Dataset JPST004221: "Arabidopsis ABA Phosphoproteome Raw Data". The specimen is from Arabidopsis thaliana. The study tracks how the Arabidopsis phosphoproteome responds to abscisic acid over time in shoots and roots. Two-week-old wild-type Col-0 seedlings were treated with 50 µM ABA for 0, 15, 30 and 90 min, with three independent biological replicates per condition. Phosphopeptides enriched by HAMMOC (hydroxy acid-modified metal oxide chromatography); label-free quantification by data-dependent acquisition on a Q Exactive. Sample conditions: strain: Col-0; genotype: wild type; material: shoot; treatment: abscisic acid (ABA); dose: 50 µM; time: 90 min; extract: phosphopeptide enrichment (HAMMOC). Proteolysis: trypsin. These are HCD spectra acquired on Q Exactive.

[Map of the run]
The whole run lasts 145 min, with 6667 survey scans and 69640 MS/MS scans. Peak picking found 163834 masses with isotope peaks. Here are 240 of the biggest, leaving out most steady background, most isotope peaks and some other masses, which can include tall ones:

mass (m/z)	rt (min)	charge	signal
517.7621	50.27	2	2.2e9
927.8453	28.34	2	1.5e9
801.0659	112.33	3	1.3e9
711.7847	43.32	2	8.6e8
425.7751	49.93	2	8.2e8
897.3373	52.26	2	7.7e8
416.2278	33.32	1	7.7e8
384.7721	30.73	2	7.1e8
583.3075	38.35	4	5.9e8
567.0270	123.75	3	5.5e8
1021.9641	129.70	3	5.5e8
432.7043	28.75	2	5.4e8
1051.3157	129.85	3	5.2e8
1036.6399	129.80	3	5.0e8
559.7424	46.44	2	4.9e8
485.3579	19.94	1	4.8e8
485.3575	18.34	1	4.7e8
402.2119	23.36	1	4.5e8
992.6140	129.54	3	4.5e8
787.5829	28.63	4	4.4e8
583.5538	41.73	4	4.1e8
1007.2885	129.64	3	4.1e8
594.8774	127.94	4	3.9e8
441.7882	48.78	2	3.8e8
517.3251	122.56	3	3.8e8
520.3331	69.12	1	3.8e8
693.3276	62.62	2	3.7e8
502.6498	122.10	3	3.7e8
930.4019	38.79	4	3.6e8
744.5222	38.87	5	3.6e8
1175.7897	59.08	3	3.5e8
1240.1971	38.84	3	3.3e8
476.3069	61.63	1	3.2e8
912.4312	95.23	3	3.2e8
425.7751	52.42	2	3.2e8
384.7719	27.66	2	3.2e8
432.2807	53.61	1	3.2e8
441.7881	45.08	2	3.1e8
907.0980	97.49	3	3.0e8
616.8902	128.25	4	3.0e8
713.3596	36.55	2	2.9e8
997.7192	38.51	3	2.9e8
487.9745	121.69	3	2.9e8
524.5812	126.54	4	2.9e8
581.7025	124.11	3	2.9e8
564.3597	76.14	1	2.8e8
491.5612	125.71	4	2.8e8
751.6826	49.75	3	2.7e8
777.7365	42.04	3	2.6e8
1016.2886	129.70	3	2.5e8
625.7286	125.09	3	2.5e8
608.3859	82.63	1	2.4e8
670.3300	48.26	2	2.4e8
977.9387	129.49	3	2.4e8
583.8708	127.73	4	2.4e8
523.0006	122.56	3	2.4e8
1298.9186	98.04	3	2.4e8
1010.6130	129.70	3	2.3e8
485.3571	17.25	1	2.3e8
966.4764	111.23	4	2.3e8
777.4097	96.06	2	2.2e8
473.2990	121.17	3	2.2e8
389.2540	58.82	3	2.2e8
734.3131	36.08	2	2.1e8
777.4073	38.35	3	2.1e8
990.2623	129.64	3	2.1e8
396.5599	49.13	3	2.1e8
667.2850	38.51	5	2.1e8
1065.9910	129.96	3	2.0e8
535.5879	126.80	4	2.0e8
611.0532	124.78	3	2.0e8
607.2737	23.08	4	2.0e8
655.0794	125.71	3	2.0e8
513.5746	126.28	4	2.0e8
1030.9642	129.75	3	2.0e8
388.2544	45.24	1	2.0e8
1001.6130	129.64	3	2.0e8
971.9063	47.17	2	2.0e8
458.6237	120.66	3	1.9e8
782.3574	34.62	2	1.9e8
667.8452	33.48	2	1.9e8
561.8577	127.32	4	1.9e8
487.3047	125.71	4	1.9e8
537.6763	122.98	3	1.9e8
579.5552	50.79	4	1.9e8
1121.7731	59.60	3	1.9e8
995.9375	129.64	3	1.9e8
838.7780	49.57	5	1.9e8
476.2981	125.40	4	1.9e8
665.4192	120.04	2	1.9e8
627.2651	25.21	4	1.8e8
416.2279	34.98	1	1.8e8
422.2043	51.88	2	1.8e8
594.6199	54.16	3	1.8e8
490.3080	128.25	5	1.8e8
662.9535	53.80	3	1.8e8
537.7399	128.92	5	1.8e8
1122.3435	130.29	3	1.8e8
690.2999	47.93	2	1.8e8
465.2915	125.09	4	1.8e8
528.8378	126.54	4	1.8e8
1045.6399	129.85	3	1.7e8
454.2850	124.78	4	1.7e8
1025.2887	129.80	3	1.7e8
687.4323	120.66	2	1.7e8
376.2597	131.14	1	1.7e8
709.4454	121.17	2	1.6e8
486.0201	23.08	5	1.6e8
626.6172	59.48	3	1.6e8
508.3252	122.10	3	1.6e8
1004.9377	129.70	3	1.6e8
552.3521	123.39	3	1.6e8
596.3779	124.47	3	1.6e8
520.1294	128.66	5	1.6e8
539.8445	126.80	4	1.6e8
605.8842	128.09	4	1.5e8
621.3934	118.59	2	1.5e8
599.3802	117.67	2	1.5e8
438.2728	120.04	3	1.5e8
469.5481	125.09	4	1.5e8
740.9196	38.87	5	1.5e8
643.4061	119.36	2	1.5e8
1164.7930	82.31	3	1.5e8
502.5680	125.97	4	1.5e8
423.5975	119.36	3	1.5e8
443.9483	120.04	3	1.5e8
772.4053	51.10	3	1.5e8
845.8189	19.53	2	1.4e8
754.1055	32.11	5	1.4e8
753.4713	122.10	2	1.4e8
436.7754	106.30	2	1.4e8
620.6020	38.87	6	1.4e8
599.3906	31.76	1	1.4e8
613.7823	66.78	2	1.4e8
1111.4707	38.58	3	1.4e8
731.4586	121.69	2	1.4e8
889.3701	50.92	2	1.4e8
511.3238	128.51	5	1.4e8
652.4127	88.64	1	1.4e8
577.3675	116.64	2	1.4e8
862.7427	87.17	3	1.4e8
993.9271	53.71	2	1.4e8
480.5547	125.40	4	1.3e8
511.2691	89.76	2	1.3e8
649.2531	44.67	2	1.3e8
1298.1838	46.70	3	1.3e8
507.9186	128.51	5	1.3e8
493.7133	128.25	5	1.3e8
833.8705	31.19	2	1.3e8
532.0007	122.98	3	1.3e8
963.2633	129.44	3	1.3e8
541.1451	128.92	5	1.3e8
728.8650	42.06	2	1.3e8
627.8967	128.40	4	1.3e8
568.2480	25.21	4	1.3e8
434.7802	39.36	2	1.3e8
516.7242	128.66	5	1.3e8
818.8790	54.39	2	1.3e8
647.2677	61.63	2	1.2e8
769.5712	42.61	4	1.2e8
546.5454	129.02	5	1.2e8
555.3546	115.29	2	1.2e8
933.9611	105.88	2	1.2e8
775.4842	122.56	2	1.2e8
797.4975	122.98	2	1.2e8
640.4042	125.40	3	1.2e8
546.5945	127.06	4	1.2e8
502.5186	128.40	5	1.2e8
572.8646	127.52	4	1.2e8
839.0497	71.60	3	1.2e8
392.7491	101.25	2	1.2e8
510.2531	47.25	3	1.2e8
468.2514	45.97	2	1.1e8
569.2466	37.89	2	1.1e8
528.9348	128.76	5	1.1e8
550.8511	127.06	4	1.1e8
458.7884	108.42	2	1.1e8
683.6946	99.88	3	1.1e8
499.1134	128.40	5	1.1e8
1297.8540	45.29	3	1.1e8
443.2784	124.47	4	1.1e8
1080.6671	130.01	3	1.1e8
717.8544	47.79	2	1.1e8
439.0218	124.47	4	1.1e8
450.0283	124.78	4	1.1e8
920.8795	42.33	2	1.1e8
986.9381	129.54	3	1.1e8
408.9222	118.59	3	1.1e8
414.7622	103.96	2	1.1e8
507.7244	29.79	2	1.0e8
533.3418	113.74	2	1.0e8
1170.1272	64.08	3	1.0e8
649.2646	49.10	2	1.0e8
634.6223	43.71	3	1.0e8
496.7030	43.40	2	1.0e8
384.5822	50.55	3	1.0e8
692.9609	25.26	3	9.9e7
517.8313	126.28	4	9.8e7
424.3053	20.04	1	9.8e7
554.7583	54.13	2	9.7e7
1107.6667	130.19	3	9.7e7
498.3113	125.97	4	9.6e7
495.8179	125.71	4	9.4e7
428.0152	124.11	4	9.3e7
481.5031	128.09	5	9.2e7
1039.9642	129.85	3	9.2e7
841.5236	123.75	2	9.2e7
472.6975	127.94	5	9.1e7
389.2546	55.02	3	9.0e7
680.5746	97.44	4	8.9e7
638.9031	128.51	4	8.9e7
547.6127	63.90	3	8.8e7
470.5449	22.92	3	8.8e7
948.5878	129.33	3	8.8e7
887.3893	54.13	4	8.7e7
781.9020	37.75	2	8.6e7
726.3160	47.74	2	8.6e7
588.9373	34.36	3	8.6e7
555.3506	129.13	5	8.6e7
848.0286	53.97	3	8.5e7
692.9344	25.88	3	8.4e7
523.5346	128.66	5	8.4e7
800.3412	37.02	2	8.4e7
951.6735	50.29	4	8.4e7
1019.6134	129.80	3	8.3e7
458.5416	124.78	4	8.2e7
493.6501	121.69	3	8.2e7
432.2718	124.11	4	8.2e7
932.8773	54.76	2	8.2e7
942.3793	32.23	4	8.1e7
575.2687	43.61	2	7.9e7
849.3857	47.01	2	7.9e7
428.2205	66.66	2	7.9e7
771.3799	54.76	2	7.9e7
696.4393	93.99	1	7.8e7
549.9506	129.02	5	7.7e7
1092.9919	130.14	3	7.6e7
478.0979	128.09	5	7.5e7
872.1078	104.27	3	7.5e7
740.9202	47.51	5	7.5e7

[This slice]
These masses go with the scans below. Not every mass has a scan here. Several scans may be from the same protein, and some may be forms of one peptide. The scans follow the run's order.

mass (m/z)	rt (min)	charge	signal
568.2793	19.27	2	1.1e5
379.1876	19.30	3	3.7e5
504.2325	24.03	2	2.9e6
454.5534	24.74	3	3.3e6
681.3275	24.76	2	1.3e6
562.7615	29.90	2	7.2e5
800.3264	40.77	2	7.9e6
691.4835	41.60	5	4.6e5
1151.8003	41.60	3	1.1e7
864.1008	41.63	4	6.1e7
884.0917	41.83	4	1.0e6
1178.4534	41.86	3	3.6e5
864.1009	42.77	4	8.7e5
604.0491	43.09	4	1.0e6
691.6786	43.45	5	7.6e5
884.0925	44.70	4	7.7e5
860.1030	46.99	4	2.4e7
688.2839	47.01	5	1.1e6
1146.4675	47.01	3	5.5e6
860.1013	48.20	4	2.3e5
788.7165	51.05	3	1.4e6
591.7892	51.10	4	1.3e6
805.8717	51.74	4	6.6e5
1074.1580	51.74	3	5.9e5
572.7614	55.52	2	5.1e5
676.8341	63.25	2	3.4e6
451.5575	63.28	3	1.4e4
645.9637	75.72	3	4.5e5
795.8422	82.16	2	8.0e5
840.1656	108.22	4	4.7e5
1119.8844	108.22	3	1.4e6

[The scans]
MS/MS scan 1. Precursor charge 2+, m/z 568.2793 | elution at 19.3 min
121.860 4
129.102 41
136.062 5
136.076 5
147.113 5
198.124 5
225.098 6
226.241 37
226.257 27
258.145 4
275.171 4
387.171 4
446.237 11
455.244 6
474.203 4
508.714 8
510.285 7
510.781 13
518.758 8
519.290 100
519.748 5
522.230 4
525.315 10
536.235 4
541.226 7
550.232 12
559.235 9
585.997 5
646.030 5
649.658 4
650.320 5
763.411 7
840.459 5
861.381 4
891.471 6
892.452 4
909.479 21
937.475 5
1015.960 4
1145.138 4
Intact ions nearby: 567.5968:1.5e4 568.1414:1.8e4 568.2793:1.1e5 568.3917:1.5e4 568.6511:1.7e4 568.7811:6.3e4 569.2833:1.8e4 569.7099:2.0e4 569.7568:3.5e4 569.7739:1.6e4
Leading candidate: KS(+79.97)LSDHIQK [98%]
Ions assigned:
* 519.290 = prec-H3PO4(2+)
* 129.102 = y1-H2O
* 909.479 = y8-H3PO4
* 446.237 = b8-H3PO4(2+)
* 525.315 = y4
* 763.411 = b7-H3PO4
* 455.244 = y8-H3PO4(2+)
* 891.471 = b8-H3PO4
* 840.459 = y7
* 650.320 = b6-H3PO4
* 147.113 = y1
* 198.124 = b2-H3PO4
* 275.171 = y2
* 861.381 = b7
* 258.145 = y2-NH3

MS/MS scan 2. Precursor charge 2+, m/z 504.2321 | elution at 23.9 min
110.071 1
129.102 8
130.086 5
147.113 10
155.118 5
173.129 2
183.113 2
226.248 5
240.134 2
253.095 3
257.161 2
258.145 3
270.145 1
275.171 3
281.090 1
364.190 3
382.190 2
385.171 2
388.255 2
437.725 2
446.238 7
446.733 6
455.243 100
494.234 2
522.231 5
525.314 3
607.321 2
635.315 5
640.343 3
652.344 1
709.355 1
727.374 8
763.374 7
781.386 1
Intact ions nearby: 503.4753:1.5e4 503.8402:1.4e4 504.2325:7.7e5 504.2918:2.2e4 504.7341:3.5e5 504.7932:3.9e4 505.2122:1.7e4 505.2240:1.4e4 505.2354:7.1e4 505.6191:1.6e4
Compared with scan 1, this peptide measures about 128.09 Da lighter. The peaks in common include that scan's y1, y2 and y4.
Leading candidate: S(+79.97)LSDHIQK [99%]
Ions assigned:
* 455.243 = prec-H3PO4(2+)
* 147.113 = y1
* 129.102 = y1-H2O
* 727.374 = y6
* 763.374 = b7-H3PO4
* 635.315 = b6-H3PO4
* 522.231 = b5-H3PO4
* 130.086 = y1-NH3
* 525.314 = y4
* 253.095 = a2
* 640.343 = y5
* 258.145 = y2-NH3
* 275.171 = y2
* 364.190 = y6(2+)
* 494.234 = internal DHIQ
* 388.255 = y3
* 183.113 = b2-H3PO4
* 385.171 = b4-H3PO4
* 382.190 = b7-H3PO4(2+)
* 257.161 = y2-H2O
* 270.145 = b3-H3PO4
* 110.071 = imm. H
* 281.090 = b2

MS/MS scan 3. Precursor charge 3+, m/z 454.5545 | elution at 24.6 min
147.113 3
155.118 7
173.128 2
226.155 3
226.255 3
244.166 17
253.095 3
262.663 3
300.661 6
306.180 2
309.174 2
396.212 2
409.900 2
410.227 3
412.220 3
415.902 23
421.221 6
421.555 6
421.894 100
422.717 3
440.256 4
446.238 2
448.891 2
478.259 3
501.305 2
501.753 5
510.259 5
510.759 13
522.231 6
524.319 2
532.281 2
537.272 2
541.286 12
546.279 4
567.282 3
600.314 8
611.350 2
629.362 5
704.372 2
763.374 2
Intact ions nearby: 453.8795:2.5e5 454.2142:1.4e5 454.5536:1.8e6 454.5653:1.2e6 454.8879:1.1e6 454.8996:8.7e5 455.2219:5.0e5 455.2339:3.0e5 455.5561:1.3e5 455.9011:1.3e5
Compared with scan 2, the neutral mass is about 354.19 Da heavier. Shared peaks include that scan's y1. Moved by the same mass, divided by the ion's charge: that scan's y2 to 629.362 (y5 here), y6(2+) to 541.286 (y9(2+) here).
Leading candidate: S(+79.97)LSDHIQKEPK [85%] / SLS(+79.97)DHIQKEPK [10%]
The peaks do not settle the modification site.
Ions assigned for the first candidate:
* 421.894 = prec-H3PO4(3+)
* 244.166 = y2
* 510.759 = b9-H3PO4(2+)
* 541.286 = y9(2+)
* 522.231 = b5-H3PO4
* 629.362 = y5
* 440.256 = y7(2+)
* 147.113 = y1
* 226.155 = y2-H2O
* 253.095 = a2
* 306.180 = y5-H2O(2+)
* 532.281 = y9-H2O(2+)
* 446.238 = b8-H3PO4(2+)
* 611.350 = y5-H2O
* 763.374 = b7-H3PO4
* 501.305 = y4

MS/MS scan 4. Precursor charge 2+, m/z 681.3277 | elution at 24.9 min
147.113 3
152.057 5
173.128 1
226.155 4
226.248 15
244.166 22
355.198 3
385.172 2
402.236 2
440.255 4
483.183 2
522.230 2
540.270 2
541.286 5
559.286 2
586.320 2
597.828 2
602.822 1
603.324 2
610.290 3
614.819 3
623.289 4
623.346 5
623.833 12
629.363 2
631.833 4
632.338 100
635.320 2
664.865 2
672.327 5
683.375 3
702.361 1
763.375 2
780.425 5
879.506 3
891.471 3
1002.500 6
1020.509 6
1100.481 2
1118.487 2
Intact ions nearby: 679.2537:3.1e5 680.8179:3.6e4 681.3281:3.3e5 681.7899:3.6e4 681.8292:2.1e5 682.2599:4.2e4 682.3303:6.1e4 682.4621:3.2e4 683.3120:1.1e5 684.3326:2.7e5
The same neutral mass as scan 3, at another charge and at about the same time. Shared peaks include scan 3's y1, y2, y5, y7(2+) and y9(2+).
Leading candidate: S(+79.97)LSDHIQKEPK [99%]
Ions assigned:
* 632.338 = prec-H3PO4(2+)
* 244.166 = y2
* 1020.509 = b9-H3PO4
* 541.286 = y9(2+)
* 672.327 = prec-H2O(2+)
* 440.255 = y7(2+)
* 226.155 = y2-H2O
* 147.113 = y1
* 355.198 = y3-H2O
* 879.506 = y7
* 891.471 = b8-H3PO4
* 1100.481 = b9-H2O
* 597.828 = y10(2+)
* 385.172 = b4-H3PO4
* 635.320 = b6-H3PO4
* 559.286 = b10-H3PO4(2+)
* 629.363 = y5
* 763.375 = b7-H3PO4
* 522.230 = b5-H3PO4
* 1118.487 = b9

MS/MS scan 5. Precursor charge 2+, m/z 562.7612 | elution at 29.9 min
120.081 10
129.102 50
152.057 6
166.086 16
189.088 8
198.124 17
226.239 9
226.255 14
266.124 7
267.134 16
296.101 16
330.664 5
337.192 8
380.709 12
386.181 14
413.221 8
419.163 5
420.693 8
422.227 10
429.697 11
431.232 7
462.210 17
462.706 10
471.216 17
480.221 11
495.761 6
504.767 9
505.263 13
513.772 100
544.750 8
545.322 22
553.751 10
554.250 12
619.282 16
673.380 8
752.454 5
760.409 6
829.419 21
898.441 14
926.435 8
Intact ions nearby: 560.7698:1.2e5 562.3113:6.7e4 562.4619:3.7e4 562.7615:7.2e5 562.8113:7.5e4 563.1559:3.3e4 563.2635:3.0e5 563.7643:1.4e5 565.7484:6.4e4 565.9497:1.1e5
Leading candidate: KS(+79.97)PLHQSTF [99%]
Ions assigned:
* 513.772 = prec-H3PO4(2+)
* 545.322 = b5-H3PO4
* 829.419 = y7
* 471.216 = b8-H2O(2+)
* 198.124 = b2-H3PO4
* 166.086 = y1
* 619.282 = y5
* 296.101 = b2
* 267.134 = y2
* 898.441 = y8-H3PO4
* 386.181 = b6(2+)
* 380.709 = b7-H3PO4(2+)
* 554.250 = prec-NH3(2+)
* 429.697 = b7(2+)
* 480.221 = b8(2+)
* 120.081 = imm. F
* 553.751 = prec-H2O(2+)
* 673.380 = b6-H3PO4
* 337.192 = b6-H3PO4(2+)
* 420.693 = b7-H2O(2+)
* 189.088 = internal ST
* 266.124 = internal HQ
* 431.232 = b8-H3PO4(2+)
* 760.409 = b7-H3PO4

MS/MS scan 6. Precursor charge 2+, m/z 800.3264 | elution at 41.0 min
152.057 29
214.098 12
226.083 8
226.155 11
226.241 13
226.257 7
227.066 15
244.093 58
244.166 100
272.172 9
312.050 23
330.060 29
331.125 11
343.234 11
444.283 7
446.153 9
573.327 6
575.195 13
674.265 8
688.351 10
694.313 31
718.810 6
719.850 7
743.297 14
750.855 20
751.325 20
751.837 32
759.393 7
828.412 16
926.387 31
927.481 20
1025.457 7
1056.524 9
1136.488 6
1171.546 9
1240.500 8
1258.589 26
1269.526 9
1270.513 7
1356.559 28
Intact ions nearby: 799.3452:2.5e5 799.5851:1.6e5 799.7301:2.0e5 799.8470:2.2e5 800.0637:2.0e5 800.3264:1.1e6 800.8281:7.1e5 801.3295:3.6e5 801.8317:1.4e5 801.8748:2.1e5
Leading candidate: DQSDEVS(+79.97)ADETVPK [99%]
Ions assigned:
* 244.166 = y2
* 244.093 = b2
* 926.387 = y8
* 1356.559 = y12
* 1258.589 = y12-H3PO4
* 927.481 = y9-H3PO4
* 828.412 = y8-H3PO4
* 227.066 = b2-NH3
* 575.195 = b5
* 343.234 = y3
* 331.125 = b3
* 226.155 = y2-H2O
* 688.351 = y6
* 1269.526 = y11
* 1056.524 = y10-H3PO4
* 1171.546 = y11-H3PO4
* 446.153 = b4
* 226.083 = b2-H2O
* 674.265 = b6
* 1025.457 = y9
* 759.393 = y7
* 444.283 = y4
* 1136.488 = y10-H2O
* 573.327 = y5

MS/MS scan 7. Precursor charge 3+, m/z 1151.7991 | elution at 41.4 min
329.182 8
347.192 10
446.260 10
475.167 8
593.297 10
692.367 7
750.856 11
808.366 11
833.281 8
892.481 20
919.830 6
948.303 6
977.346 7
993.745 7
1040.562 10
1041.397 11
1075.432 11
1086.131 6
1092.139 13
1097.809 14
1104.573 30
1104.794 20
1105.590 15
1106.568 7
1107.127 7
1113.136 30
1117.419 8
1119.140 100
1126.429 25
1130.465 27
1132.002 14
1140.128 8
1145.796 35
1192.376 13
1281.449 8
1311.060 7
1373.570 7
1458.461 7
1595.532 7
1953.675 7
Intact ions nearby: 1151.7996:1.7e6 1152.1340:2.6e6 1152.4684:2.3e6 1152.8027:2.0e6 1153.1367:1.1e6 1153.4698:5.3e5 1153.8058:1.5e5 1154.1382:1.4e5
Leading candidate: TEEDENDDEDHEHKDDKTS(+79.97)PDSIVM(+15.99)VEAK [95%] / TEEDENDDEDHEHKDDKT(+79.97)SPDSIVM(+15.99)VEAK [5%]
The peaks do not settle the modification site.
Ions assigned for the first candidate:
* 1119.140 = prec-H3PO4(3+)
* 1145.796 = prec-H2O(3+)
* 1104.573 = y10
* 1130.465 = prec-CH4SO(3+)
* 1126.429 = b19-H3PO4(2+)
* 892.481 = y8
* 1192.376 = b10
* 750.856 = y13(2+)
* 808.366 = y14(2+)
* 1041.397 = b17(2+)
* 446.260 = y4
* 593.297 = y5
* 347.192 = y3
* 1040.562 = y10-CH4SO
* 329.182 = y3-H2O
* 475.167 = b4
* 833.281 = b7
* 1281.449 = b21(2+)
* 692.367 = y6
* 977.346 = b16(2+)
* 1458.461 = b12
* 1595.532 = b13
* 1953.675 = b16
* 1311.060 = y22(2+)
* 919.830 = b15(2+)
* 948.303 = b8

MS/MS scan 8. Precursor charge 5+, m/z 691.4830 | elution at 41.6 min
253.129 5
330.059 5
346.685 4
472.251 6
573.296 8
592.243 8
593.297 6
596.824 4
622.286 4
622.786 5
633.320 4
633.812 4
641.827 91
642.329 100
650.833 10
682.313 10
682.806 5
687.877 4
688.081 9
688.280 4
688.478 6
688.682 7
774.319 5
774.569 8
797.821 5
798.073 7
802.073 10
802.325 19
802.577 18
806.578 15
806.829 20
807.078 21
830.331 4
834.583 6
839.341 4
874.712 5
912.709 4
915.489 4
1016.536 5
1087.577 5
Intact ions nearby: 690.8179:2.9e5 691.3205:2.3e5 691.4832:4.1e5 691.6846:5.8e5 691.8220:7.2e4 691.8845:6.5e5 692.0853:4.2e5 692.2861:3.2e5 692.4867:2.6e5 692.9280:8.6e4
Leading candidate: TEEDENDDEDHEHKDDKTS(+79.97)PDSIVM(+15.99)VEAK [35%] / TEEDENDDEDHEHKDDKTSPDS(+79.97)IVM(+15.99)VEAK [20%]
The peaks do not settle the modification site.
Ions assigned for the first candidate:
* 688.081 = prec-NH3(5+)
* 688.682 = prec-NH3(5+) iso3
* 593.297 = y5
* 688.478 = prec-NH3(5+) iso2
* 687.877 = prec-H2O(5+)
* 688.280 = prec-NH3(5+) iso1
* 912.709 = y23(3+)
* 346.685 = y6(2+)

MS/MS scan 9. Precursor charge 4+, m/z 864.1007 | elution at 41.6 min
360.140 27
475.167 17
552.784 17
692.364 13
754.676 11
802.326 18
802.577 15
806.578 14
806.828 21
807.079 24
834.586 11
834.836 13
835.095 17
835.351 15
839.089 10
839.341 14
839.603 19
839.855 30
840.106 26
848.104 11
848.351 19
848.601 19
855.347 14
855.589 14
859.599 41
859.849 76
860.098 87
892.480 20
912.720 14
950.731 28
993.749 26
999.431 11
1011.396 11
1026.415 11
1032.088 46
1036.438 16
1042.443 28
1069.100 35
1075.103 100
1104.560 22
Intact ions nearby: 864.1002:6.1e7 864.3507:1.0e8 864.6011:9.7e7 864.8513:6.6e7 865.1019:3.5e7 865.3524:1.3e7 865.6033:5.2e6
Same neutral mass as scan 7, at another charge and at about the same time. Recurring here: that scan's b4, y6, y8 and y10.
Leading candidate: TEEDENDDEDHEHKDDKTS(+79.97)PDSIVM(+15.99)VEAK [80%] / TEEDENDDEDHEHKDDKT(+79.97)SPDSIVM(+15.99)VEAK [10%]
The peaks do not settle the modification site.
Ions assigned for the first candidate:
* 1075.103 = y27(3+)
* 860.098 = prec-NH3(4+) iso1
* 859.849 = prec-NH3(4+)
* 1032.088 = y26(3+)
* 859.599 = prec-H2O(4+)
* 839.855 = prec-H3PO4(4+) iso1
* 950.731 = y24(3+)
* 360.140 = b3
* 840.106 = prec-H3PO4(4+) iso2
* 993.749 = y25(3+)
* 807.079 = y27(4+) iso2
* 1104.560 = y10
* 806.828 = y27(4+) iso1
* 892.480 = y8
* 848.601 = prec-CH4SO(4+) iso2
* 848.351 = prec-CH4SO(4+) iso1
* 839.603 = prec-H3PO4(4+)
* 475.167 = b4
* 552.784 = y10(2+)
* 912.720 = y23(3+)
* 806.578 = y27(4+)
* 692.364 = y6
* 754.676 = y19(3+)
* 848.104 = prec-CH4SO(4+)

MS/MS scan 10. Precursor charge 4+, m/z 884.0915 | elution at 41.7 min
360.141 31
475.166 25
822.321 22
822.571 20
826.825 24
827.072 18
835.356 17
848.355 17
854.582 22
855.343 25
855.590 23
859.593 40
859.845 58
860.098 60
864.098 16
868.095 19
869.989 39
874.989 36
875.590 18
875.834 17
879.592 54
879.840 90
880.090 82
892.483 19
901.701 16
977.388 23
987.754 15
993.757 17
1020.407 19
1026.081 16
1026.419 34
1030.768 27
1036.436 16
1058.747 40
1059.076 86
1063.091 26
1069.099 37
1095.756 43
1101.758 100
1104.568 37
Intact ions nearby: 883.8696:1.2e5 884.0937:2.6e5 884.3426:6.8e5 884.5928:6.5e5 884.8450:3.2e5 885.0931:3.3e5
Against scan 7, the neutral mass is about 79.96 Da heavier. The peaks in common include that scan's b4, y8 and y10. Shifted by that mass, divided by the ion's charge: scan 7's y14(2+) to 848.355.
Leading candidate: TEEDENDDEDHEHKDDKT(+79.97)S(+79.97)PDSIVM(+15.99)VEAK [90%]
Ions assigned:
* 1101.758 = y27(3+)
* 879.840 = prec-NH3(4+)
* 1059.076 = y26(3+) iso1
* 880.090 = prec-NH3(4+) iso1
* 860.098 = prec-H3PO4(4+) iso2
* 859.845 = prec-H3PO4(4+) iso1
* 879.592 = prec-H2O(4+)
* 1058.747 = y26(3+)
* 859.593 = prec-H3PO4(4+)
* 1104.568 = y10
* 360.141 = b3
* 475.166 = b4
* 977.388 = y24(3+)
* 1020.407 = y25(3+)
* 868.095 = prec-CH4SO(4+)
* 892.483 = y8
* 848.355 = y14(2+)

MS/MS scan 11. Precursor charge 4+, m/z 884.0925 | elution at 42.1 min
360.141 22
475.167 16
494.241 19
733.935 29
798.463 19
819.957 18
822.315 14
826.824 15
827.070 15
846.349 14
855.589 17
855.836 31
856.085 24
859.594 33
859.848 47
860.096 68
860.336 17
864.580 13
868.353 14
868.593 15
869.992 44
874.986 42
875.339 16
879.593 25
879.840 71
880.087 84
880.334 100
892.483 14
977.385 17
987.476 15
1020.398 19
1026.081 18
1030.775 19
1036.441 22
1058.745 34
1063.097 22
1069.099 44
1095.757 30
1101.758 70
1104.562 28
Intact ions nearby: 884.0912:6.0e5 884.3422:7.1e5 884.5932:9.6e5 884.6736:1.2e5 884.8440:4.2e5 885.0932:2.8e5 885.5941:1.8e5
The same precursor as scan 10 and at about the same time. Recurring here: that scan's b3, b4, y8, y10, y24(3+), y25(3+), y26(3+) and y27(3+).
Leading candidate: TEEDENDDEDHEHKDDKT(+79.97)S(+79.97)PDSIVM(+15.99)VEAK [60%]
Ions assigned:
* 880.334 = prec-NH3(4+) iso2
* 880.087 = prec-NH3(4+) iso1
* 879.840 = prec-NH3(4+)
* 1101.758 = y27(3+)
* 860.096 = prec-H3PO4(4+) iso2
* 859.848 = prec-H3PO4(4+) iso1
* 1058.745 = y26(3+)
* 859.594 = prec-H3PO4(4+)
* 1104.562 = y10
* 879.593 = prec-H2O(4+)
* 360.141 = b3
* 1020.398 = y25(3+)
* 977.385 = y24(3+)
* 475.167 = b4
* 892.483 = y8

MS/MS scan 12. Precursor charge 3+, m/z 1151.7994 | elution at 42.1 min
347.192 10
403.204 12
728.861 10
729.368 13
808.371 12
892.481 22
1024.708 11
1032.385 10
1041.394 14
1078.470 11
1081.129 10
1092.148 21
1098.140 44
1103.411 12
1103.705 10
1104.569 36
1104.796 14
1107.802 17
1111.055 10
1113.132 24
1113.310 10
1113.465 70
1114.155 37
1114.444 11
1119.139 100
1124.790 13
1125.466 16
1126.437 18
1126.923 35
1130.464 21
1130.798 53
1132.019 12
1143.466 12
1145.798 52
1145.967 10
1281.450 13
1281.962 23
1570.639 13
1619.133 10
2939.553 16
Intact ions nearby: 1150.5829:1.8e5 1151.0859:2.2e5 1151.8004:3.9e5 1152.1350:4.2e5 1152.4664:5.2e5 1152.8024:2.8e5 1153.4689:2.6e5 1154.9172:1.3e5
Same precursor as scan 7. The peaks in common include that scan's b17(2+), b21(2+), y3, y8, y10 and y14(2+).
Leading candidate: TEEDENDDEDHEHKDDKTS(+79.97)PDSIVM(+15.99)VEAK [55%]
Ions assigned:
* 1119.139 = prec-H3PO4(3+)
* 1130.798 = prec-CH4SO(3+) iso1
* 1145.798 = prec-H2O(3+)
* 1104.569 = y10
* 1281.962 = b21(2+) iso1
* 892.481 = y8
* 1130.464 = prec-CH4SO(3+)
* 1126.437 = b19-H3PO4(2+)
* 1041.394 = b17(2+)
* 1281.450 = b21(2+)
* 808.371 = y14(2+)
* 347.192 = y3
* 1032.385 = b17-H2O(2+)

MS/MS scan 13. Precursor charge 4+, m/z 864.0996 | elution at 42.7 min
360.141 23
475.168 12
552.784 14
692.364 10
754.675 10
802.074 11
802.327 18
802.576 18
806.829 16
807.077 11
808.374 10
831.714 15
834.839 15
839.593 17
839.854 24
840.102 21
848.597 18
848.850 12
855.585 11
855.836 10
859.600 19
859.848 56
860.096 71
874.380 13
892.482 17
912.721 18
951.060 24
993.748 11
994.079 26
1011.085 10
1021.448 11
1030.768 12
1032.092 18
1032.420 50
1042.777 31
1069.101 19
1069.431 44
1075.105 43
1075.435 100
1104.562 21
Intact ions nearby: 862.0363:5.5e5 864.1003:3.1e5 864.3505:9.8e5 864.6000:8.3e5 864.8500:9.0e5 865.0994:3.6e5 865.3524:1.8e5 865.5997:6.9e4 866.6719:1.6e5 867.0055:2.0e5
Same neutral mass as scan 7, in a different charge state. Recurring here: scan 7's b4, y6, y8, y10 and y14(2+).
Leading candidate: TEEDENDDEDHEHKDDKTS(+79.97)PDSIVM(+15.99)VEAK [80%] / TEEDENDDEDHEHKDDKT(+79.97)SPDSIVM(+15.99)VEAK [10%]
The peaks do not settle the modification site.
Ions assigned for the first candidate:
* 1075.435 = y27(3+) iso1
* 860.096 = prec-NH3(4+) iso1
* 859.848 = prec-NH3(4+)
* 1032.420 = y26(3+) iso1
* 1075.105 = y27(3+)
* 994.079 = y25(3+) iso1
* 360.141 = b3
* 1104.562 = y10
* 859.600 = prec-H2O(4+)
* 1032.092 = y26(3+)
* 912.721 = y23(3+)
* 892.482 = y8
* 552.784 = y10(2+)
* 874.380 = y22(3+)
* 475.168 = b4
* 993.748 = y25(3+)
* 692.364 = y6
* 754.675 = y19(3+)
* 808.374 = y14(2+)

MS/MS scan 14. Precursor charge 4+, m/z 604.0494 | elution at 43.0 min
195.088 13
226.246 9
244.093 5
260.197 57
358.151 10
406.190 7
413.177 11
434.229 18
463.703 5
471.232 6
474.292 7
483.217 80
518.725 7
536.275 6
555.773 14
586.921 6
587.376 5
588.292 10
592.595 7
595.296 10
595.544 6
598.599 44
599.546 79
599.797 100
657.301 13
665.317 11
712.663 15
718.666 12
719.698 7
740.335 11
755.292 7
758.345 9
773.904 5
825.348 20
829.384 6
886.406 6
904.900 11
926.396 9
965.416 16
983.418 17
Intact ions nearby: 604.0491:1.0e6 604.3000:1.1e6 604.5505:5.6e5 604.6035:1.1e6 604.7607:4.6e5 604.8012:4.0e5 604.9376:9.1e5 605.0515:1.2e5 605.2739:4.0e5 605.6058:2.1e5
Leading candidate: EQKDETHETVKEEDQIVDIK [60%]
Ions assigned:
* 599.797 = prec-NH3(4+)
* 483.217 = b4-H2O
* 599.546 = prec-H2O(4+)
* 260.197 = y2
* 718.666 = b18(3+)
* 904.900 = b15-H2O(2+)
* 474.292 = y4
* 587.376 = y5
* 244.093 = internal DQ

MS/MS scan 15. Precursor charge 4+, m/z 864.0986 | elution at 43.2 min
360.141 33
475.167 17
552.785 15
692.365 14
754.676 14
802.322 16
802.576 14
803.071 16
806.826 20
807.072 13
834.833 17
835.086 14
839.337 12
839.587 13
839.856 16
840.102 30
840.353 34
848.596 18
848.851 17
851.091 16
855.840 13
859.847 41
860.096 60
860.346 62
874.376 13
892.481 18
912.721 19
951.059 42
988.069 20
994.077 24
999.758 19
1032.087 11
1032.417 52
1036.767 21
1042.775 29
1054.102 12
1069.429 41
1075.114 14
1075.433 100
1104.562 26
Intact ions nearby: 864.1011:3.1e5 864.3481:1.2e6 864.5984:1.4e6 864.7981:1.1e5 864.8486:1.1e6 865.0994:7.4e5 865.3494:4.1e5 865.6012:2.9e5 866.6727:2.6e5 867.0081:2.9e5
Same neutral mass as scan 7, at another charge, but 2 min later. Recurring here: scan 7's b4, y6, y8 and y10.
Leading candidate: TEEDENDDEDHEHKDDKTS(+79.97)PDSIVM(+15.99)VEAK [80%] / TEEDENDDEDHEHKDDKT(+79.97)SPDSIVM(+15.99)VEAK [10%]
The peaks do not settle the modification site.
Ions assigned for the first candidate:
* 860.346 = prec-NH3(4+) iso2
* 860.096 = prec-NH3(4+) iso1
* 859.847 = prec-NH3(4+)
* 360.141 = b3
* 1104.562 = y10
* 912.721 = y23(3+)
* 892.481 = y8
* 475.167 = b4
* 552.785 = y10(2+)
* 692.365 = y6
* 754.676 = y19(3+)
* 874.376 = y22(3+)
* 1032.087 = y26(3+)

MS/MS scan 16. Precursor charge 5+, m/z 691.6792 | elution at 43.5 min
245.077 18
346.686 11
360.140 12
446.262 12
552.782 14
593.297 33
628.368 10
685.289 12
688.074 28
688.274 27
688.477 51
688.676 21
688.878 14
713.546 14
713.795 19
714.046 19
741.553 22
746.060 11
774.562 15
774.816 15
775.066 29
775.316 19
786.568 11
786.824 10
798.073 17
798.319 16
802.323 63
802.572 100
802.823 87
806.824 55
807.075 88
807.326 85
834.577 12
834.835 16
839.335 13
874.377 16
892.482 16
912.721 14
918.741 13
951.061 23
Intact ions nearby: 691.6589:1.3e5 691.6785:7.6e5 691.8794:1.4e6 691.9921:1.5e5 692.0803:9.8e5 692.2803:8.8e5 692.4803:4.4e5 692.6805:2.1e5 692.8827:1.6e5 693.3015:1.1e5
Leading candidate: TEEDENDDEDHEHKDDKTS(+79.97)PDSIVM(+15.99)VEAK selected as M+1 [55%] / TEEDEN(+0.98)DDEDHEHKDDKT(+79.97)SPDSIVM(+15.99)VEAK [25%] / TEEDENDDEDHEHKDDKT(+79.97)SPDSIVM(+15.99)VEAK selected as M+1 [5%]
Ions assigned for the first candidate:
* 688.477 = prec-NH3(5+) iso2
* 593.297 = y5
* 688.074 = prec-NH3(5+)
* 688.274 = prec-NH3(5+) iso1
* 688.676 = prec-NH3(5+) iso3
* 874.377 = y22(3+)
* 892.482 = y8
* 552.782 = y10(2+)
* 912.721 = y23(3+)
* 446.262 = y4
* 360.140 = b3
* 346.686 = y6(2+)
* 628.368 = y6-CH4SO

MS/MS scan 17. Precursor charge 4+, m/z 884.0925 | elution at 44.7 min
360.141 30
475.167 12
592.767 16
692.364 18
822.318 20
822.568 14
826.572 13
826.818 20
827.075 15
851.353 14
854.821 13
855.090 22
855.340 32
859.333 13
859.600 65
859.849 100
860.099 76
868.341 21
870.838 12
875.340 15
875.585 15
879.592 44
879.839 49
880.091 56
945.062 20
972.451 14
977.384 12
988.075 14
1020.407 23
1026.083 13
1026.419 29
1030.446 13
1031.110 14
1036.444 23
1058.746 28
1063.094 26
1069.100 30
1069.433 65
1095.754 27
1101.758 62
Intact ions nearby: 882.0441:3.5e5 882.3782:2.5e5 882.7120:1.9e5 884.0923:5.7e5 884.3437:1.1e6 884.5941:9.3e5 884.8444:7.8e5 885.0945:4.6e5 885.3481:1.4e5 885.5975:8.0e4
Same precursor as scan 10, but 3 min later. A modification may sit on another residue here, which would move the fragments between the two sites. Recurring here: that scan's b3, b4, y24(3+), y25(3+), y26(3+) and y27(3+).
Leading candidate: TEEDENDDEDHEHKDDKTS(+79.97)PDS(+79.97)IVM(+15.99)VEAK [75%] / TEEDENDDEDHEHKDDKT(+79.97)SPDS(+79.97)IVM(+15.99)VEAK [15%]
The peaks do not settle the modification site.
Ions assigned for the first candidate:
* 859.849 = prec-H3PO4(4+) iso1
* 860.099 = prec-H3PO4(4+) iso2
* 859.600 = prec-H3PO4(4+)
* 1101.758 = y27(3+)
* 880.091 = prec-NH3(4+) iso1
* 879.839 = prec-NH3(4+)
* 879.592 = prec-H2O(4+)
* 360.141 = b3
* 1058.746 = y26(3+)
* 1020.407 = y25(3+)
* 826.818 = y27(4+) iso1
* 692.364 = y6
* 592.767 = y10(2+)
* 827.075 = y27(4+) iso2
* 972.451 = y8
* 826.572 = y27(4+)
* 977.384 = y24(3+)
* 475.167 = b4

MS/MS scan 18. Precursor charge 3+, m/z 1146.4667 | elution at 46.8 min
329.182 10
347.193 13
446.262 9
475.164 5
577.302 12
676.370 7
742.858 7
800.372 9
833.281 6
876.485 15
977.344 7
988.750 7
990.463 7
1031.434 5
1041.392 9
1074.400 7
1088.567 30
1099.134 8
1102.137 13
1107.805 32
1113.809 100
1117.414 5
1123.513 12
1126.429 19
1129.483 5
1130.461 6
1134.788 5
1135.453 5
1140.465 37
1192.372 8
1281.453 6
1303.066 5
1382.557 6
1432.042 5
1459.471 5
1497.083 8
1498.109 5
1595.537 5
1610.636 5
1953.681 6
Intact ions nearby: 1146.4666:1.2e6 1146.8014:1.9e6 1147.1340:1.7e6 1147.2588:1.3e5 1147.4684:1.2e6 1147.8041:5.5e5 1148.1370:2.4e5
Relative to scan 7, the neutral mass is about 16.00 Da lighter. Shared peaks include that scan's b10, b13, b16, b16(2+), b17(2+), b21(2+), y3 and y4. Shifted by that mass, divided by the ion's charge: that scan's y5 to 577.302, y6 to 676.370, y8 to 876.485, y10 to 1088.567, y13(2+) to 742.858.
Leading candidate: TEEDENDDEDHEHKDDKTS(+79.97)PDSIVMVEAK [90%] / TEEDENDDEDHEHKDDKT(+79.97)SPDSIVMVEAK [5%]
The peaks do not settle the modification site.
Ions assigned for the first candidate:
* 1113.809 = prec-H3PO4(3+)
* 1140.465 = prec-H2O(3+)
* 1088.567 = y10
* 1126.429 = b19-H3PO4(2+)
* 876.485 = y8
* 347.193 = y3
* 1123.513 = y19(2+)
* 577.302 = y5
* 329.182 = y3-H2O
* 446.262 = y4
* 800.372 = y14(2+)
* 1041.392 = b17(2+)
* 1192.372 = b10
* 990.463 = y17(2+)
* 977.344 = b16(2+)
* 676.370 = y6
* 742.858 = y13(2+)
* 833.281 = b7
* 1281.453 = b21(2+)
* 1953.681 = b16
* 1303.066 = y22(2+)
* 1610.636 = b27(2+)
* 475.164 = b4
* 1595.537 = b13

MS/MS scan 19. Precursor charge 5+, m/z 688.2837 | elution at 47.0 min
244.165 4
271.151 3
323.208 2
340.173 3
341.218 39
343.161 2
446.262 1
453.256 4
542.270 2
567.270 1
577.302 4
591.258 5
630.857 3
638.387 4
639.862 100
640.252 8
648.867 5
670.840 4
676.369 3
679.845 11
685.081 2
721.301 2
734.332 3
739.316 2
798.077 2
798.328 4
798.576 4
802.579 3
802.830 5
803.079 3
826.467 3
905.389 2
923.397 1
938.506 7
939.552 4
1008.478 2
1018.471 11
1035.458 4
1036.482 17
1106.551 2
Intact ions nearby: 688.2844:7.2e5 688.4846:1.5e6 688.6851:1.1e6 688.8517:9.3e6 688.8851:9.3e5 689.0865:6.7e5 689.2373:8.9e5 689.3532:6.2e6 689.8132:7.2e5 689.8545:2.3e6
Leading candidate: TEEDENDDEDHEHKDDKTS(+79.97)PDSIVMVEAK [35%] / TEEDENDDEDHEHKDDKTSPDS(+79.97)IVMVEAK [15%]
The peaks do not settle the modification site.
Ions assigned for the first candidate:
* 577.302 = y5
* 676.369 = y6
* 734.332 = y13-NH3(2+)
* 446.262 = y4

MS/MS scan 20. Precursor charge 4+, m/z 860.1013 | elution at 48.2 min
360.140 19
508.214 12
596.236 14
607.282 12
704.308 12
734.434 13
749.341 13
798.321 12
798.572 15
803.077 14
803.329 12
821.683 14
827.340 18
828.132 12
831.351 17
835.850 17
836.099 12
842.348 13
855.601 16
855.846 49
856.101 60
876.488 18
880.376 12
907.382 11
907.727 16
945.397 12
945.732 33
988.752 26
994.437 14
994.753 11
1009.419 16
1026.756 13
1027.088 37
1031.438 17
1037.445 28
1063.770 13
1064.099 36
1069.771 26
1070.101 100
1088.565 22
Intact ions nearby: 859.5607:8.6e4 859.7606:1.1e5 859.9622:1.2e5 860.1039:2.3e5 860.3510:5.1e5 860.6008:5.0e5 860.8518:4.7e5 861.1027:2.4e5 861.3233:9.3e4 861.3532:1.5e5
Against scan 10, the neutral mass is about 95.96 Da lighter. Recurring here: scan 10's b3. Moved by the same mass, divided by the ion's charge: that scan's y24(3+) to 945.397, y26(3+) to 1026.756, y27(3+) to 1069.771.
Leading candidate: TEEDENDDEDHEHKDDKTS(+79.97)PDSIVMVEAK [80%] / TEEDENDDEDHEHKDDKT(+79.97)SPDSIVMVEAK [10%]
The peaks do not settle the modification site.
Ions assigned for the first candidate:
* 856.101 = prec-NH3(4+) iso1
* 855.846 = prec-NH3(4+)
* 1027.088 = y26(3+) iso1
* 945.732 = y24(3+) iso1
* 1069.771 = y27(3+)
* 1088.565 = y10
* 360.140 = b3
* 876.488 = y8
* 855.601 = prec-H2O(4+)
* 1026.756 = y26(3+)
* 749.341 = y19(3+)
* 945.397 = y24(3+)
* 907.382 = y23(3+)

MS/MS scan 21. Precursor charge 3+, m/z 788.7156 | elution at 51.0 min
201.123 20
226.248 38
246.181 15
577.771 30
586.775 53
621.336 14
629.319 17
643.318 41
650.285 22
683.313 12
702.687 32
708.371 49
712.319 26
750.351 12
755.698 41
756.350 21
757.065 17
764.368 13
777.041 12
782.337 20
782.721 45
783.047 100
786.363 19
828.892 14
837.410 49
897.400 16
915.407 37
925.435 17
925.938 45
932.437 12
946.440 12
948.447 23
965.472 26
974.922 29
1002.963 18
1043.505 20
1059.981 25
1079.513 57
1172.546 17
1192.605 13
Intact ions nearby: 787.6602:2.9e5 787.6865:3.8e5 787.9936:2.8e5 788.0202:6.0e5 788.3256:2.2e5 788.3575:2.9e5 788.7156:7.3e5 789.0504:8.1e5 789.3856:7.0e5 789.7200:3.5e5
Leading candidate: EEIREEEKEINQESFNNVK [99%]
Ions assigned:
* 783.047 = prec-NH3(3+)
* 1079.513 = y9
* 586.775 = b9(2+)
* 837.410 = y7
* 708.371 = y6
* 643.318 = b10(2+)
* 915.407 = b7
* 702.687 = y17(3+)
* 577.771 = b9-H2O(2+)
* 965.472 = y8
* 1059.981 = b17(2+)
* 948.447 = y8-NH3
* 1043.505 = b8
* 786.363 = b6
* 1002.963 = b16(2+)
* 1172.546 = b9
* 897.400 = b7-H2O
* 246.181 = y2
* 828.892 = b13(2+)
* 621.336 = y5
* 764.368 = b12(2+)
* 1192.605 = y10

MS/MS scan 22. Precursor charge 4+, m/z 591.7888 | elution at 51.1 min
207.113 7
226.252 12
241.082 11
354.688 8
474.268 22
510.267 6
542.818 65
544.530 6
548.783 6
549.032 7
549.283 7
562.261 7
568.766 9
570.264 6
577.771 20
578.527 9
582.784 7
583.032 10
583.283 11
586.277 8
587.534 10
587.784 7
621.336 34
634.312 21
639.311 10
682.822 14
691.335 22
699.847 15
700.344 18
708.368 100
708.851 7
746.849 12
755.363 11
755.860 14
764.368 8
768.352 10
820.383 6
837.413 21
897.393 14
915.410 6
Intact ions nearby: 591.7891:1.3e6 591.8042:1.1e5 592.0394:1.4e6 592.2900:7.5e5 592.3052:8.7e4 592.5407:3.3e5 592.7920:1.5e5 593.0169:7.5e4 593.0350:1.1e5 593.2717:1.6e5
Same neutral mass as scan 21, in a different charge state and at about the same time. Shared peaks include that scan's b7, b12(2+), y5, y6 and y7.
Leading candidate: EEIREEEKEINQESFNNVK [90%]
Ions assigned:
* 708.368 = y6
* 621.336 = y5
* 474.268 = y4
* 691.335 = y6-NH3
* 634.312 = b10-H2O(2+)
* 837.413 = y7
* 577.771 = b9-H2O(2+)
* 700.344 = b11(2+)
* 897.393 = b7-H2O
* 755.860 = b12-NH3(2+)
* 755.363 = b12-H2O(2+)
* 241.082 = b2-H2O
* 587.534 = prec-NH3(4+)
* 768.352 = b6-H2O
* 639.311 = b5-H2O
* 764.368 = b12(2+)
* 354.688 = y6(2+)
* 587.784 = prec-NH3(4+) iso1
* 820.383 = y7-NH3
* 510.267 = b4-H2O
* 915.410 = b7

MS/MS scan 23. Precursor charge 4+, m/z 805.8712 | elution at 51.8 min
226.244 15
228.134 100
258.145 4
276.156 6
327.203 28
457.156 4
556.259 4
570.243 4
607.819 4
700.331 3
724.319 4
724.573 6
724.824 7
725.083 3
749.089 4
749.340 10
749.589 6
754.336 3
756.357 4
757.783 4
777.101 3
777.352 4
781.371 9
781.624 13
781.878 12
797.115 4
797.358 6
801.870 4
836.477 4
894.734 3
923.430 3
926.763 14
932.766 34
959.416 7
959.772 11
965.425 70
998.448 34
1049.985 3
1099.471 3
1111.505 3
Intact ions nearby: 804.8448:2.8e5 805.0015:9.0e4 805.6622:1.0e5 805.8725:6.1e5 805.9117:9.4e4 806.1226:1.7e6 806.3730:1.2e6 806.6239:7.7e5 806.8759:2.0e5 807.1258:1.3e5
Leading candidate: VQVPDDEIKGDGHDSVAAQKEETSS(+79.97)IEEK [25%] / VQVPDDEIKGDGHDSVAAQKEETS(+79.97)SIEEK [20%] / VQVPDDEIKGDGHDSVAAQKEET(+79.97)SSIEEK [10%]
The peaks do not settle the modification site.
Ions assigned for the first candidate:
* 228.134 = b2
* 965.425 = y26(3+)
* 998.448 = y27(3+)
* 327.203 = b3
* 781.624 = prec-H3PO4(4+) iso1
* 781.878 = prec-H3PO4(4+) iso2
* 749.340 = y27(4+) iso1
* 781.371 = prec-H3PO4(4+)
* 724.824 = y26(4+) iso2
* 724.573 = y26(4+) iso1
* 749.589 = y27(4+) iso2
* 276.156 = y2
* 457.156 = internal PDDE
* 724.319 = y26(4+)
* 570.243 = internal PDDEI
* 258.145 = y2-H2O
* 749.089 = y27(4+)
* 894.734 = y24(3+)
* 1049.985 = y20-H3PO4(2+)

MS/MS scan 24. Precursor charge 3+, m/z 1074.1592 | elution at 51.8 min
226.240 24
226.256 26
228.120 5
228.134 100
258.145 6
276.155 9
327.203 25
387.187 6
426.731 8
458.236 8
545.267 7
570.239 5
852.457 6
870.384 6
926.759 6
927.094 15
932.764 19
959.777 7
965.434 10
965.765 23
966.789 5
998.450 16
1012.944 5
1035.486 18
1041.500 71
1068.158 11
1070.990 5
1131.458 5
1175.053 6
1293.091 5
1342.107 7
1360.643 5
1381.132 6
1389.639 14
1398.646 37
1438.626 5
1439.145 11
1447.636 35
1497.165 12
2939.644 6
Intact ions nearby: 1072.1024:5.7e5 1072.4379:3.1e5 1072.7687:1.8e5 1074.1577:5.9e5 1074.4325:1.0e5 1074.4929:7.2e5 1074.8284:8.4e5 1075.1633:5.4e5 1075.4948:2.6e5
Leading candidate: VQVPDDEIKGDGHDSVAAQKEETS(+79.97)SIEEK [25%] / VQVPDDEIKGDGHDSVAAQKEETSS(+79.97)IEEK [20%] / VQVPDDEIKGDGHDSVAAQKEET(+79.97)SSIEEK [15%]
The peaks do not settle the modification site.
Ions assigned for the first candidate:
* 228.134 = b2
* 1041.500 = prec-H3PO4(3+)
* 1398.646 = y26-H3PO4(2+)
* 1447.636 = y26(2+)
* 327.203 = b3
* 998.450 = y27(3+)
* 1497.165 = y27(2+)
* 1068.158 = prec-H2O(3+)
* 276.155 = y2
* 258.145 = y2-H2O
* 387.187 = y3-H2O
* 1012.944 = y18(2+)
* 570.239 = internal PDDEI
* 1438.626 = y26-H2O(2+)

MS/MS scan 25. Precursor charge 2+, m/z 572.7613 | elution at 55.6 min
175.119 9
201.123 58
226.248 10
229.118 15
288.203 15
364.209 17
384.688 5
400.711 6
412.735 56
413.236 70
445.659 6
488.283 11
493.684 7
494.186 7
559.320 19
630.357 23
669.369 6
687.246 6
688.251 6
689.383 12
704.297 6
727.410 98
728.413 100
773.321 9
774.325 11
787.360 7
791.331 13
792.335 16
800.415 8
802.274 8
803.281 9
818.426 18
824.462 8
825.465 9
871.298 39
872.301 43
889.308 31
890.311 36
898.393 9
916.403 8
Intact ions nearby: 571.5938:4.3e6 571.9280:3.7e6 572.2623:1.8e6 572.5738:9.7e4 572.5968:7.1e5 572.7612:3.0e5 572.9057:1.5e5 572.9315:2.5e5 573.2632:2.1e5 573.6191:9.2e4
Leading candidate: DIES(+79.97)LSSVSK [35%] / DIESLS(+79.97)SVSK [10%] / DIESLSS(+79.97)VSK [10%]
The peaks do not settle the modification site.
Ions assigned for the first candidate:
* 201.123 = a2
* 818.426 = y8-H3PO4
* 229.118 = b2
* 689.383 = y7-H3PO4
* 898.393 = y8-H2O
* 916.403 = y8
* 787.360 = y7

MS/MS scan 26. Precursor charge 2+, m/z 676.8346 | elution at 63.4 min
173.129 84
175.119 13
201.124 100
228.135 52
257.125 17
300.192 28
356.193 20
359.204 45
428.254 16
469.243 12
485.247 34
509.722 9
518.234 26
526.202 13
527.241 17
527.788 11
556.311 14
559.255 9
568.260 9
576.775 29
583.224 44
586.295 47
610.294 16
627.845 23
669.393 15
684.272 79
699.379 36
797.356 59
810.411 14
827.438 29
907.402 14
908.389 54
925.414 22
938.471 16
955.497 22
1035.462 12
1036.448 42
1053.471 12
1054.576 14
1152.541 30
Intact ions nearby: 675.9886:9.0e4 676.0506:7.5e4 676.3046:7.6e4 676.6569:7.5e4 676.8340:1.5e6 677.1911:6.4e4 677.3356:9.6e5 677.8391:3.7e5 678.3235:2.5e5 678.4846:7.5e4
Leading candidate: SIVQQLTGS(+79.97)PSR [95%]
Ions assigned:
* 201.124 = b2
* 173.129 = a2
* 684.272 = y6
* 797.356 = y7
* 908.389 = y8-NH3
* 228.135 = internal VQ
* 586.295 = y6-H3PO4
* 359.204 = y3
* 583.224 = y5
* 1036.448 = y9-NH3
* 699.379 = y7-H3PO4
* 485.247 = y5-H3PO4
* 1152.541 = y10
* 827.438 = y8-H3PO4
* 576.775 = y10(2+)
* 300.192 = b3
* 518.234 = y9-H2O(2+)
* 627.845 = prec-H3PO4(2+)
* 925.414 = y8
* 955.497 = y9-H3PO4
* 356.193 = internal VQQ
* 527.241 = y9(2+)
* 257.125 = internal QQ
* 428.254 = b4
* 669.393 = b6
* 556.311 = b5
* 907.402 = y8-H2O
* 526.202 = y4
* 175.119 = y1
* 1053.471 = y9
* 1035.462 = y9-H2O
* 527.788 = y10-H3PO4(2+)
* 568.260 = y10-NH3(2+)

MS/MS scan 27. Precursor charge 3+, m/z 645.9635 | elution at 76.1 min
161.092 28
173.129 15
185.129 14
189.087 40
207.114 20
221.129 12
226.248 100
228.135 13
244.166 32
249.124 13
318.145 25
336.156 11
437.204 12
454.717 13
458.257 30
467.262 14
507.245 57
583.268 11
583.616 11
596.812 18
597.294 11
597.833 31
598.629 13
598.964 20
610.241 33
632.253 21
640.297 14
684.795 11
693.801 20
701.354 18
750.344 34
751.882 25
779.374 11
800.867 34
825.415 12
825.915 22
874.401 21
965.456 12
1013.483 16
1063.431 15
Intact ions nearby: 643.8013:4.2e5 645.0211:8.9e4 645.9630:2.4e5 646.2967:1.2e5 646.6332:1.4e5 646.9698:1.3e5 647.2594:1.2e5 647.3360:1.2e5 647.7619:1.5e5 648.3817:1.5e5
Leading candidate: TSFTLEEDPHAS(+79.97)PLSPK [50%] / TSFTLEEDPHASPLS(+79.97)PK [40%]
The peaks do not settle the modification site.
Ions assigned for the first candidate:
* 507.245 = y9(2+)
* 189.087 = b2
* 750.344 = y13(2+)
* 800.867 = y14(2+)
* 244.166 = y2
* 458.257 = y9-H3PO4(2+)
* 161.092 = a2
* 751.882 = y14-H3PO4(2+)
* 318.145 = b3-H2O
* 825.915 = y15-H3PO4(2+) iso1
* 874.401 = y15(2+)
* 693.801 = y12(2+)
* 701.354 = y13-H3PO4(2+)
* 1013.483 = y9
* 249.124 = internal FT
* 825.415 = y15-H3PO4(2+)
* 221.129 = internal FT-CO
* 437.204 = b4
* 583.268 = y15(3+)
* 684.795 = y12-H2O(2+)
* 336.156 = b3
* 779.374 = y7

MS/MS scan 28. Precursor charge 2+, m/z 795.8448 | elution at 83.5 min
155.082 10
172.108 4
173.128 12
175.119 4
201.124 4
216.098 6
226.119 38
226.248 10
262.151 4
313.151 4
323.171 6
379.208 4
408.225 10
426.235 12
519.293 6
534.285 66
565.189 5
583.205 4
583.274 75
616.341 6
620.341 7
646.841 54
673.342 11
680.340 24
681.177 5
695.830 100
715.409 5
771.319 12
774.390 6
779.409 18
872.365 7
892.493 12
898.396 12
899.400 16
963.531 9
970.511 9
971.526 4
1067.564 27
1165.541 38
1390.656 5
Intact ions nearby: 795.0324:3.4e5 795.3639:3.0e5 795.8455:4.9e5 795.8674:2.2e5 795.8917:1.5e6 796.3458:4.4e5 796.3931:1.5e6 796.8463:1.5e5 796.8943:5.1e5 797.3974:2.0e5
Leading candidate: ESS(+79.97)DEALVSM(+15.99)LASR [50%] / ES(+79.97)SDEALVSM(+15.99)LASR [40%]
The peaks do not settle the modification site.
Ions assigned for the first candidate:
* 680.340 = y6
* 779.409 = y7
* 892.493 = y8
* 963.531 = y9
* 616.341 = y6-CH4SO
* 681.177 = b6-H2O
* 715.409 = y7-CH4SO
* 262.151 = y2
* 175.119 = y1

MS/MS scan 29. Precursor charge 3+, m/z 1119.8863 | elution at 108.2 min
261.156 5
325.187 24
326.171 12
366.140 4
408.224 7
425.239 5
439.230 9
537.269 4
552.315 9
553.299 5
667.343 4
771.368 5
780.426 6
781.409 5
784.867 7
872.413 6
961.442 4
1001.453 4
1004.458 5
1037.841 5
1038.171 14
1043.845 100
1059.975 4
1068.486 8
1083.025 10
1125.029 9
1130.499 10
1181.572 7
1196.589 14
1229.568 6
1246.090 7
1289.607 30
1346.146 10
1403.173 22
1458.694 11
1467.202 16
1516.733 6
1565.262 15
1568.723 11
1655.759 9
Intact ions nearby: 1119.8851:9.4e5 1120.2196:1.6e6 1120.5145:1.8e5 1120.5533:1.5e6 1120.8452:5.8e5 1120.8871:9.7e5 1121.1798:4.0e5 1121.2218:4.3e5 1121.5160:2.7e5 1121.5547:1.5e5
Leading candidate: DLPVQNLSELIQSHQSPNQVEETSFEFNK [99%]
Ions assigned:
* 1043.845 = y27(3+)
* 1289.607 = y22(2+)
* 325.187 = internal PVQ
* 1403.173 = y24(2+)
* 1467.202 = y25(2+)
* 1565.262 = y27(2+)
* 326.171 = b3
* 1568.723 = y13
* 1458.694 = y25-NH3(2+)
* 1130.499 = y9
* 1346.146 = y23(2+)
* 552.315 = internal PVQNL
* 439.230 = internal PVQN
* 1655.759 = y14
* 1125.029 = y19(2+)
* 1068.486 = y18(2+)
* 1181.572 = y20(2+)
* 408.224 = y3
* 1246.090 = y21(2+)
* 784.867 = y13(2+)
* 1229.568 = y10
* 780.426 = b7
* 1516.733 = y26(2+)
* 872.413 = y7
* 425.239 = b4
* 771.368 = y6
* 1004.458 = y17(2+)
* 261.156 = y2
* 553.299 = b5
* 1059.975 = y18-NH3(2+)
* 1001.453 = y8
* 667.343 = b6
* 537.269 = y4

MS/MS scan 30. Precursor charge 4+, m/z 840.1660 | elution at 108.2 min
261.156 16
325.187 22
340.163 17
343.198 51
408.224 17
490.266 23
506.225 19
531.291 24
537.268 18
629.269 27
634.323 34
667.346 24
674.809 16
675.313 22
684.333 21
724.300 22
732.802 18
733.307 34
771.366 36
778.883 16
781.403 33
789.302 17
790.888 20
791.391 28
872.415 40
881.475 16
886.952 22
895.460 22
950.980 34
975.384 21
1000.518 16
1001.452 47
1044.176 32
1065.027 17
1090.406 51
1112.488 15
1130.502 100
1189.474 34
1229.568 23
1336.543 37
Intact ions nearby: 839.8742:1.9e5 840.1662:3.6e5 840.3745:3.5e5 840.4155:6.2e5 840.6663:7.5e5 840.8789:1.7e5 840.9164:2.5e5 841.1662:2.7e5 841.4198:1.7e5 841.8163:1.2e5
Same neutral mass as scan 29, in a different charge state and at about the same time. Shared peaks include that scan's y2, y3, y4, y6, y7, y8, y9 and y10.
Leading candidate: DLPVQNLSELIQSHQSPNQVEETSFEFNK [90%]
Ions assigned:
* 1130.502 = y9
* 1001.452 = y8
* 872.415 = y7
* 771.366 = y6
* 667.346 = b6
* 1229.568 = y10
* 886.952 = b16-NH3(2+)
* 325.187 = internal PVQ
* 895.460 = b16(2+)
* 684.333 = y5
* 537.268 = y4
* 1065.027 = b19(2+)
* 340.163 = internal PNQ
* 408.224 = y3
* 261.156 = y2
* 1112.488 = y9-H2O

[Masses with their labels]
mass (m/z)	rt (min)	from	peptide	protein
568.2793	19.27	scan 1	KS(+79.97)LSDHIQK	Similarity to heat shock protein (Q9FND5)
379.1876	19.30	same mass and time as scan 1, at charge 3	KS(+79.97)LSDHIQK	Similarity to heat shock protein (Q9FND5)
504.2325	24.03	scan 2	S(+79.97)LSDHIQK	Similarity to heat shock protein (Q9FND5)
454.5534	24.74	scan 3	S(+79.97)LSDHIQKEPK (site uncertain)	Similarity to heat shock protein (Q9FND5)
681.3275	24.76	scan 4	S(+79.97)LSDHIQKEPK	Similarity to heat shock protein (Q9FND5)
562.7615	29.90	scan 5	KS(+79.97)PLHQSTF	IKU1
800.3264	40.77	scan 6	DQSDEVS(+79.97)ADETVPK	Similarity to heat shock protein (Q9FND5)
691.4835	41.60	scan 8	TEEDENDDEDHEHKDDKTS(+79.97)PDSIVM(+15.99)VEAK (only a guess)	Similarity to heat shock protein (Q9FND5), if the peptide is right
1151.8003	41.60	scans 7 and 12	TEEDENDDEDHEHKDDKTS(+79.97)PDSIVM(+15.99)VEAK (site uncertain)	Similarity to heat shock protein (Q9FND5)
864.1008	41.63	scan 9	TEEDENDDEDHEHKDDKTS(+79.97)PDSIVM(+15.99)VEAK (site uncertain)	Similarity to heat shock protein (Q9FND5)
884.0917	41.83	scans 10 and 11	TEEDENDDEDHEHKDDKT(+79.97)S(+79.97)PDSIVM(+15.99)VEAK	Similarity to heat shock protein (Q9FND5)
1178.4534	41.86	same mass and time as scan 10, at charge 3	TEEDENDDEDHEHKDDKT(+79.97)S(+79.97)PDSIVM(+15.99)VEAK	Similarity to heat shock protein (Q9FND5)
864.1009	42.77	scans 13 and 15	TEEDENDDEDHEHKDDKTS(+79.97)PDSIVM(+15.99)VEAK (site uncertain)	Similarity to heat shock protein (Q9FND5)
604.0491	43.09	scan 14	EQKDETHETVKEEDQIVDIK (uncertain)	Similarity to heat shock protein (Q9FND5), if the peptide is right
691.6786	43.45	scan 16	TEEDENDDEDHEHKDDKTS(+79.97)PDSIVM(+15.99)VEAK selected as M+1 (modification uncertain)	Similarity to heat shock protein (Q9FND5)
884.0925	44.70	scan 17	TEEDENDDEDHEHKDDKTS(+79.97)PDS(+79.97)IVM(+15.99)VEAK (site uncertain)	Similarity to heat shock protein (Q9FND5)
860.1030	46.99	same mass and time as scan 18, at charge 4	TEEDENDDEDHEHKDDKTS(+79.97)PDSIVMVEAK (site uncertain)	Similarity to heat shock protein (Q9FND5)
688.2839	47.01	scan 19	TEEDENDDEDHEHKDDKTS(+79.97)PDSIVMVEAK (only a guess)	Similarity to heat shock protein (Q9FND5), if the peptide is right
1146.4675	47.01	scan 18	TEEDENDDEDHEHKDDKTS(+79.97)PDSIVMVEAK (site uncertain)	Similarity to heat shock protein (Q9FND5)
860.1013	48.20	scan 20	TEEDENDDEDHEHKDDKTS(+79.97)PDSIVMVEAK (site uncertain)	Similarity to heat shock protein (Q9FND5)
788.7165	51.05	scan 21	EEIREEEKEINQESFNNVK	Similarity to heat shock protein (Q9FND5)
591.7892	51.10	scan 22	EEIREEEKEINQESFNNVK	Similarity to heat shock protein (Q9FND5)
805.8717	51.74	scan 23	VQVPDDEIKGDGHDSVAAQKEETSS(+79.97)IEEK (only a guess)	Similarity to heat shock protein (Q9FND5), if the peptide is right
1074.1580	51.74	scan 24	VQVPDDEIKGDGHDSVAAQKEETS(+79.97)SIEEK (only a guess)	Similarity to heat shock protein (Q9FND5), if the peptide is right
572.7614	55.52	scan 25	DIES(+79.97)LSSVSK (only a guess)	Similarity to heat shock protein (Q9FND5), if the peptide is right
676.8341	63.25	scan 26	SIVQQLTGS(+79.97)PSR	IKU1
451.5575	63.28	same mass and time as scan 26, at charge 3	SIVQQLTGS(+79.97)PSR	IKU1
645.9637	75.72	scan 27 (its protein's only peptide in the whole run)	TSFTLEEDPHAS(+79.97)PLSPK (site uncertain)	YSL5 (rests on one peptide)
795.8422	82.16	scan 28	ESS(+79.97)DEALVSM(+15.99)LASR (site uncertain)	Similarity to heat shock protein (Q9FND5)
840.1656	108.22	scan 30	DLPVQNLSELIQSHQSPNQVEETSFEFNK	Similarity to heat shock protein (Q9FND5)
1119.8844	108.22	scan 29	DLPVQNLSELIQSHQSPNQVEETSFEFNK	Similarity to heat shock protein (Q9FND5)

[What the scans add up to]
- Scans 1, 2, 3, 4, 6, 7, 9, 10, 13, 15, 16, 17, 18, 20, 21, 22, 28, 29 and 30: 8 peptides of Similarity to heat shock protein (Q9FND5). These scans cover residues 1918-1931, 2502-2515, 2549-2577, 2715-2733 and 2822-2862 of its 2910 residues. Scans 8, 11, 12, 14, 19, 23, 24 and 25 may belong here too.
- Scans 5 and 26: 2 peptides of Protein HAIKU1 (IKU1, O82170). These scans cover residues 21-29 and 57-68 of its 402 residues.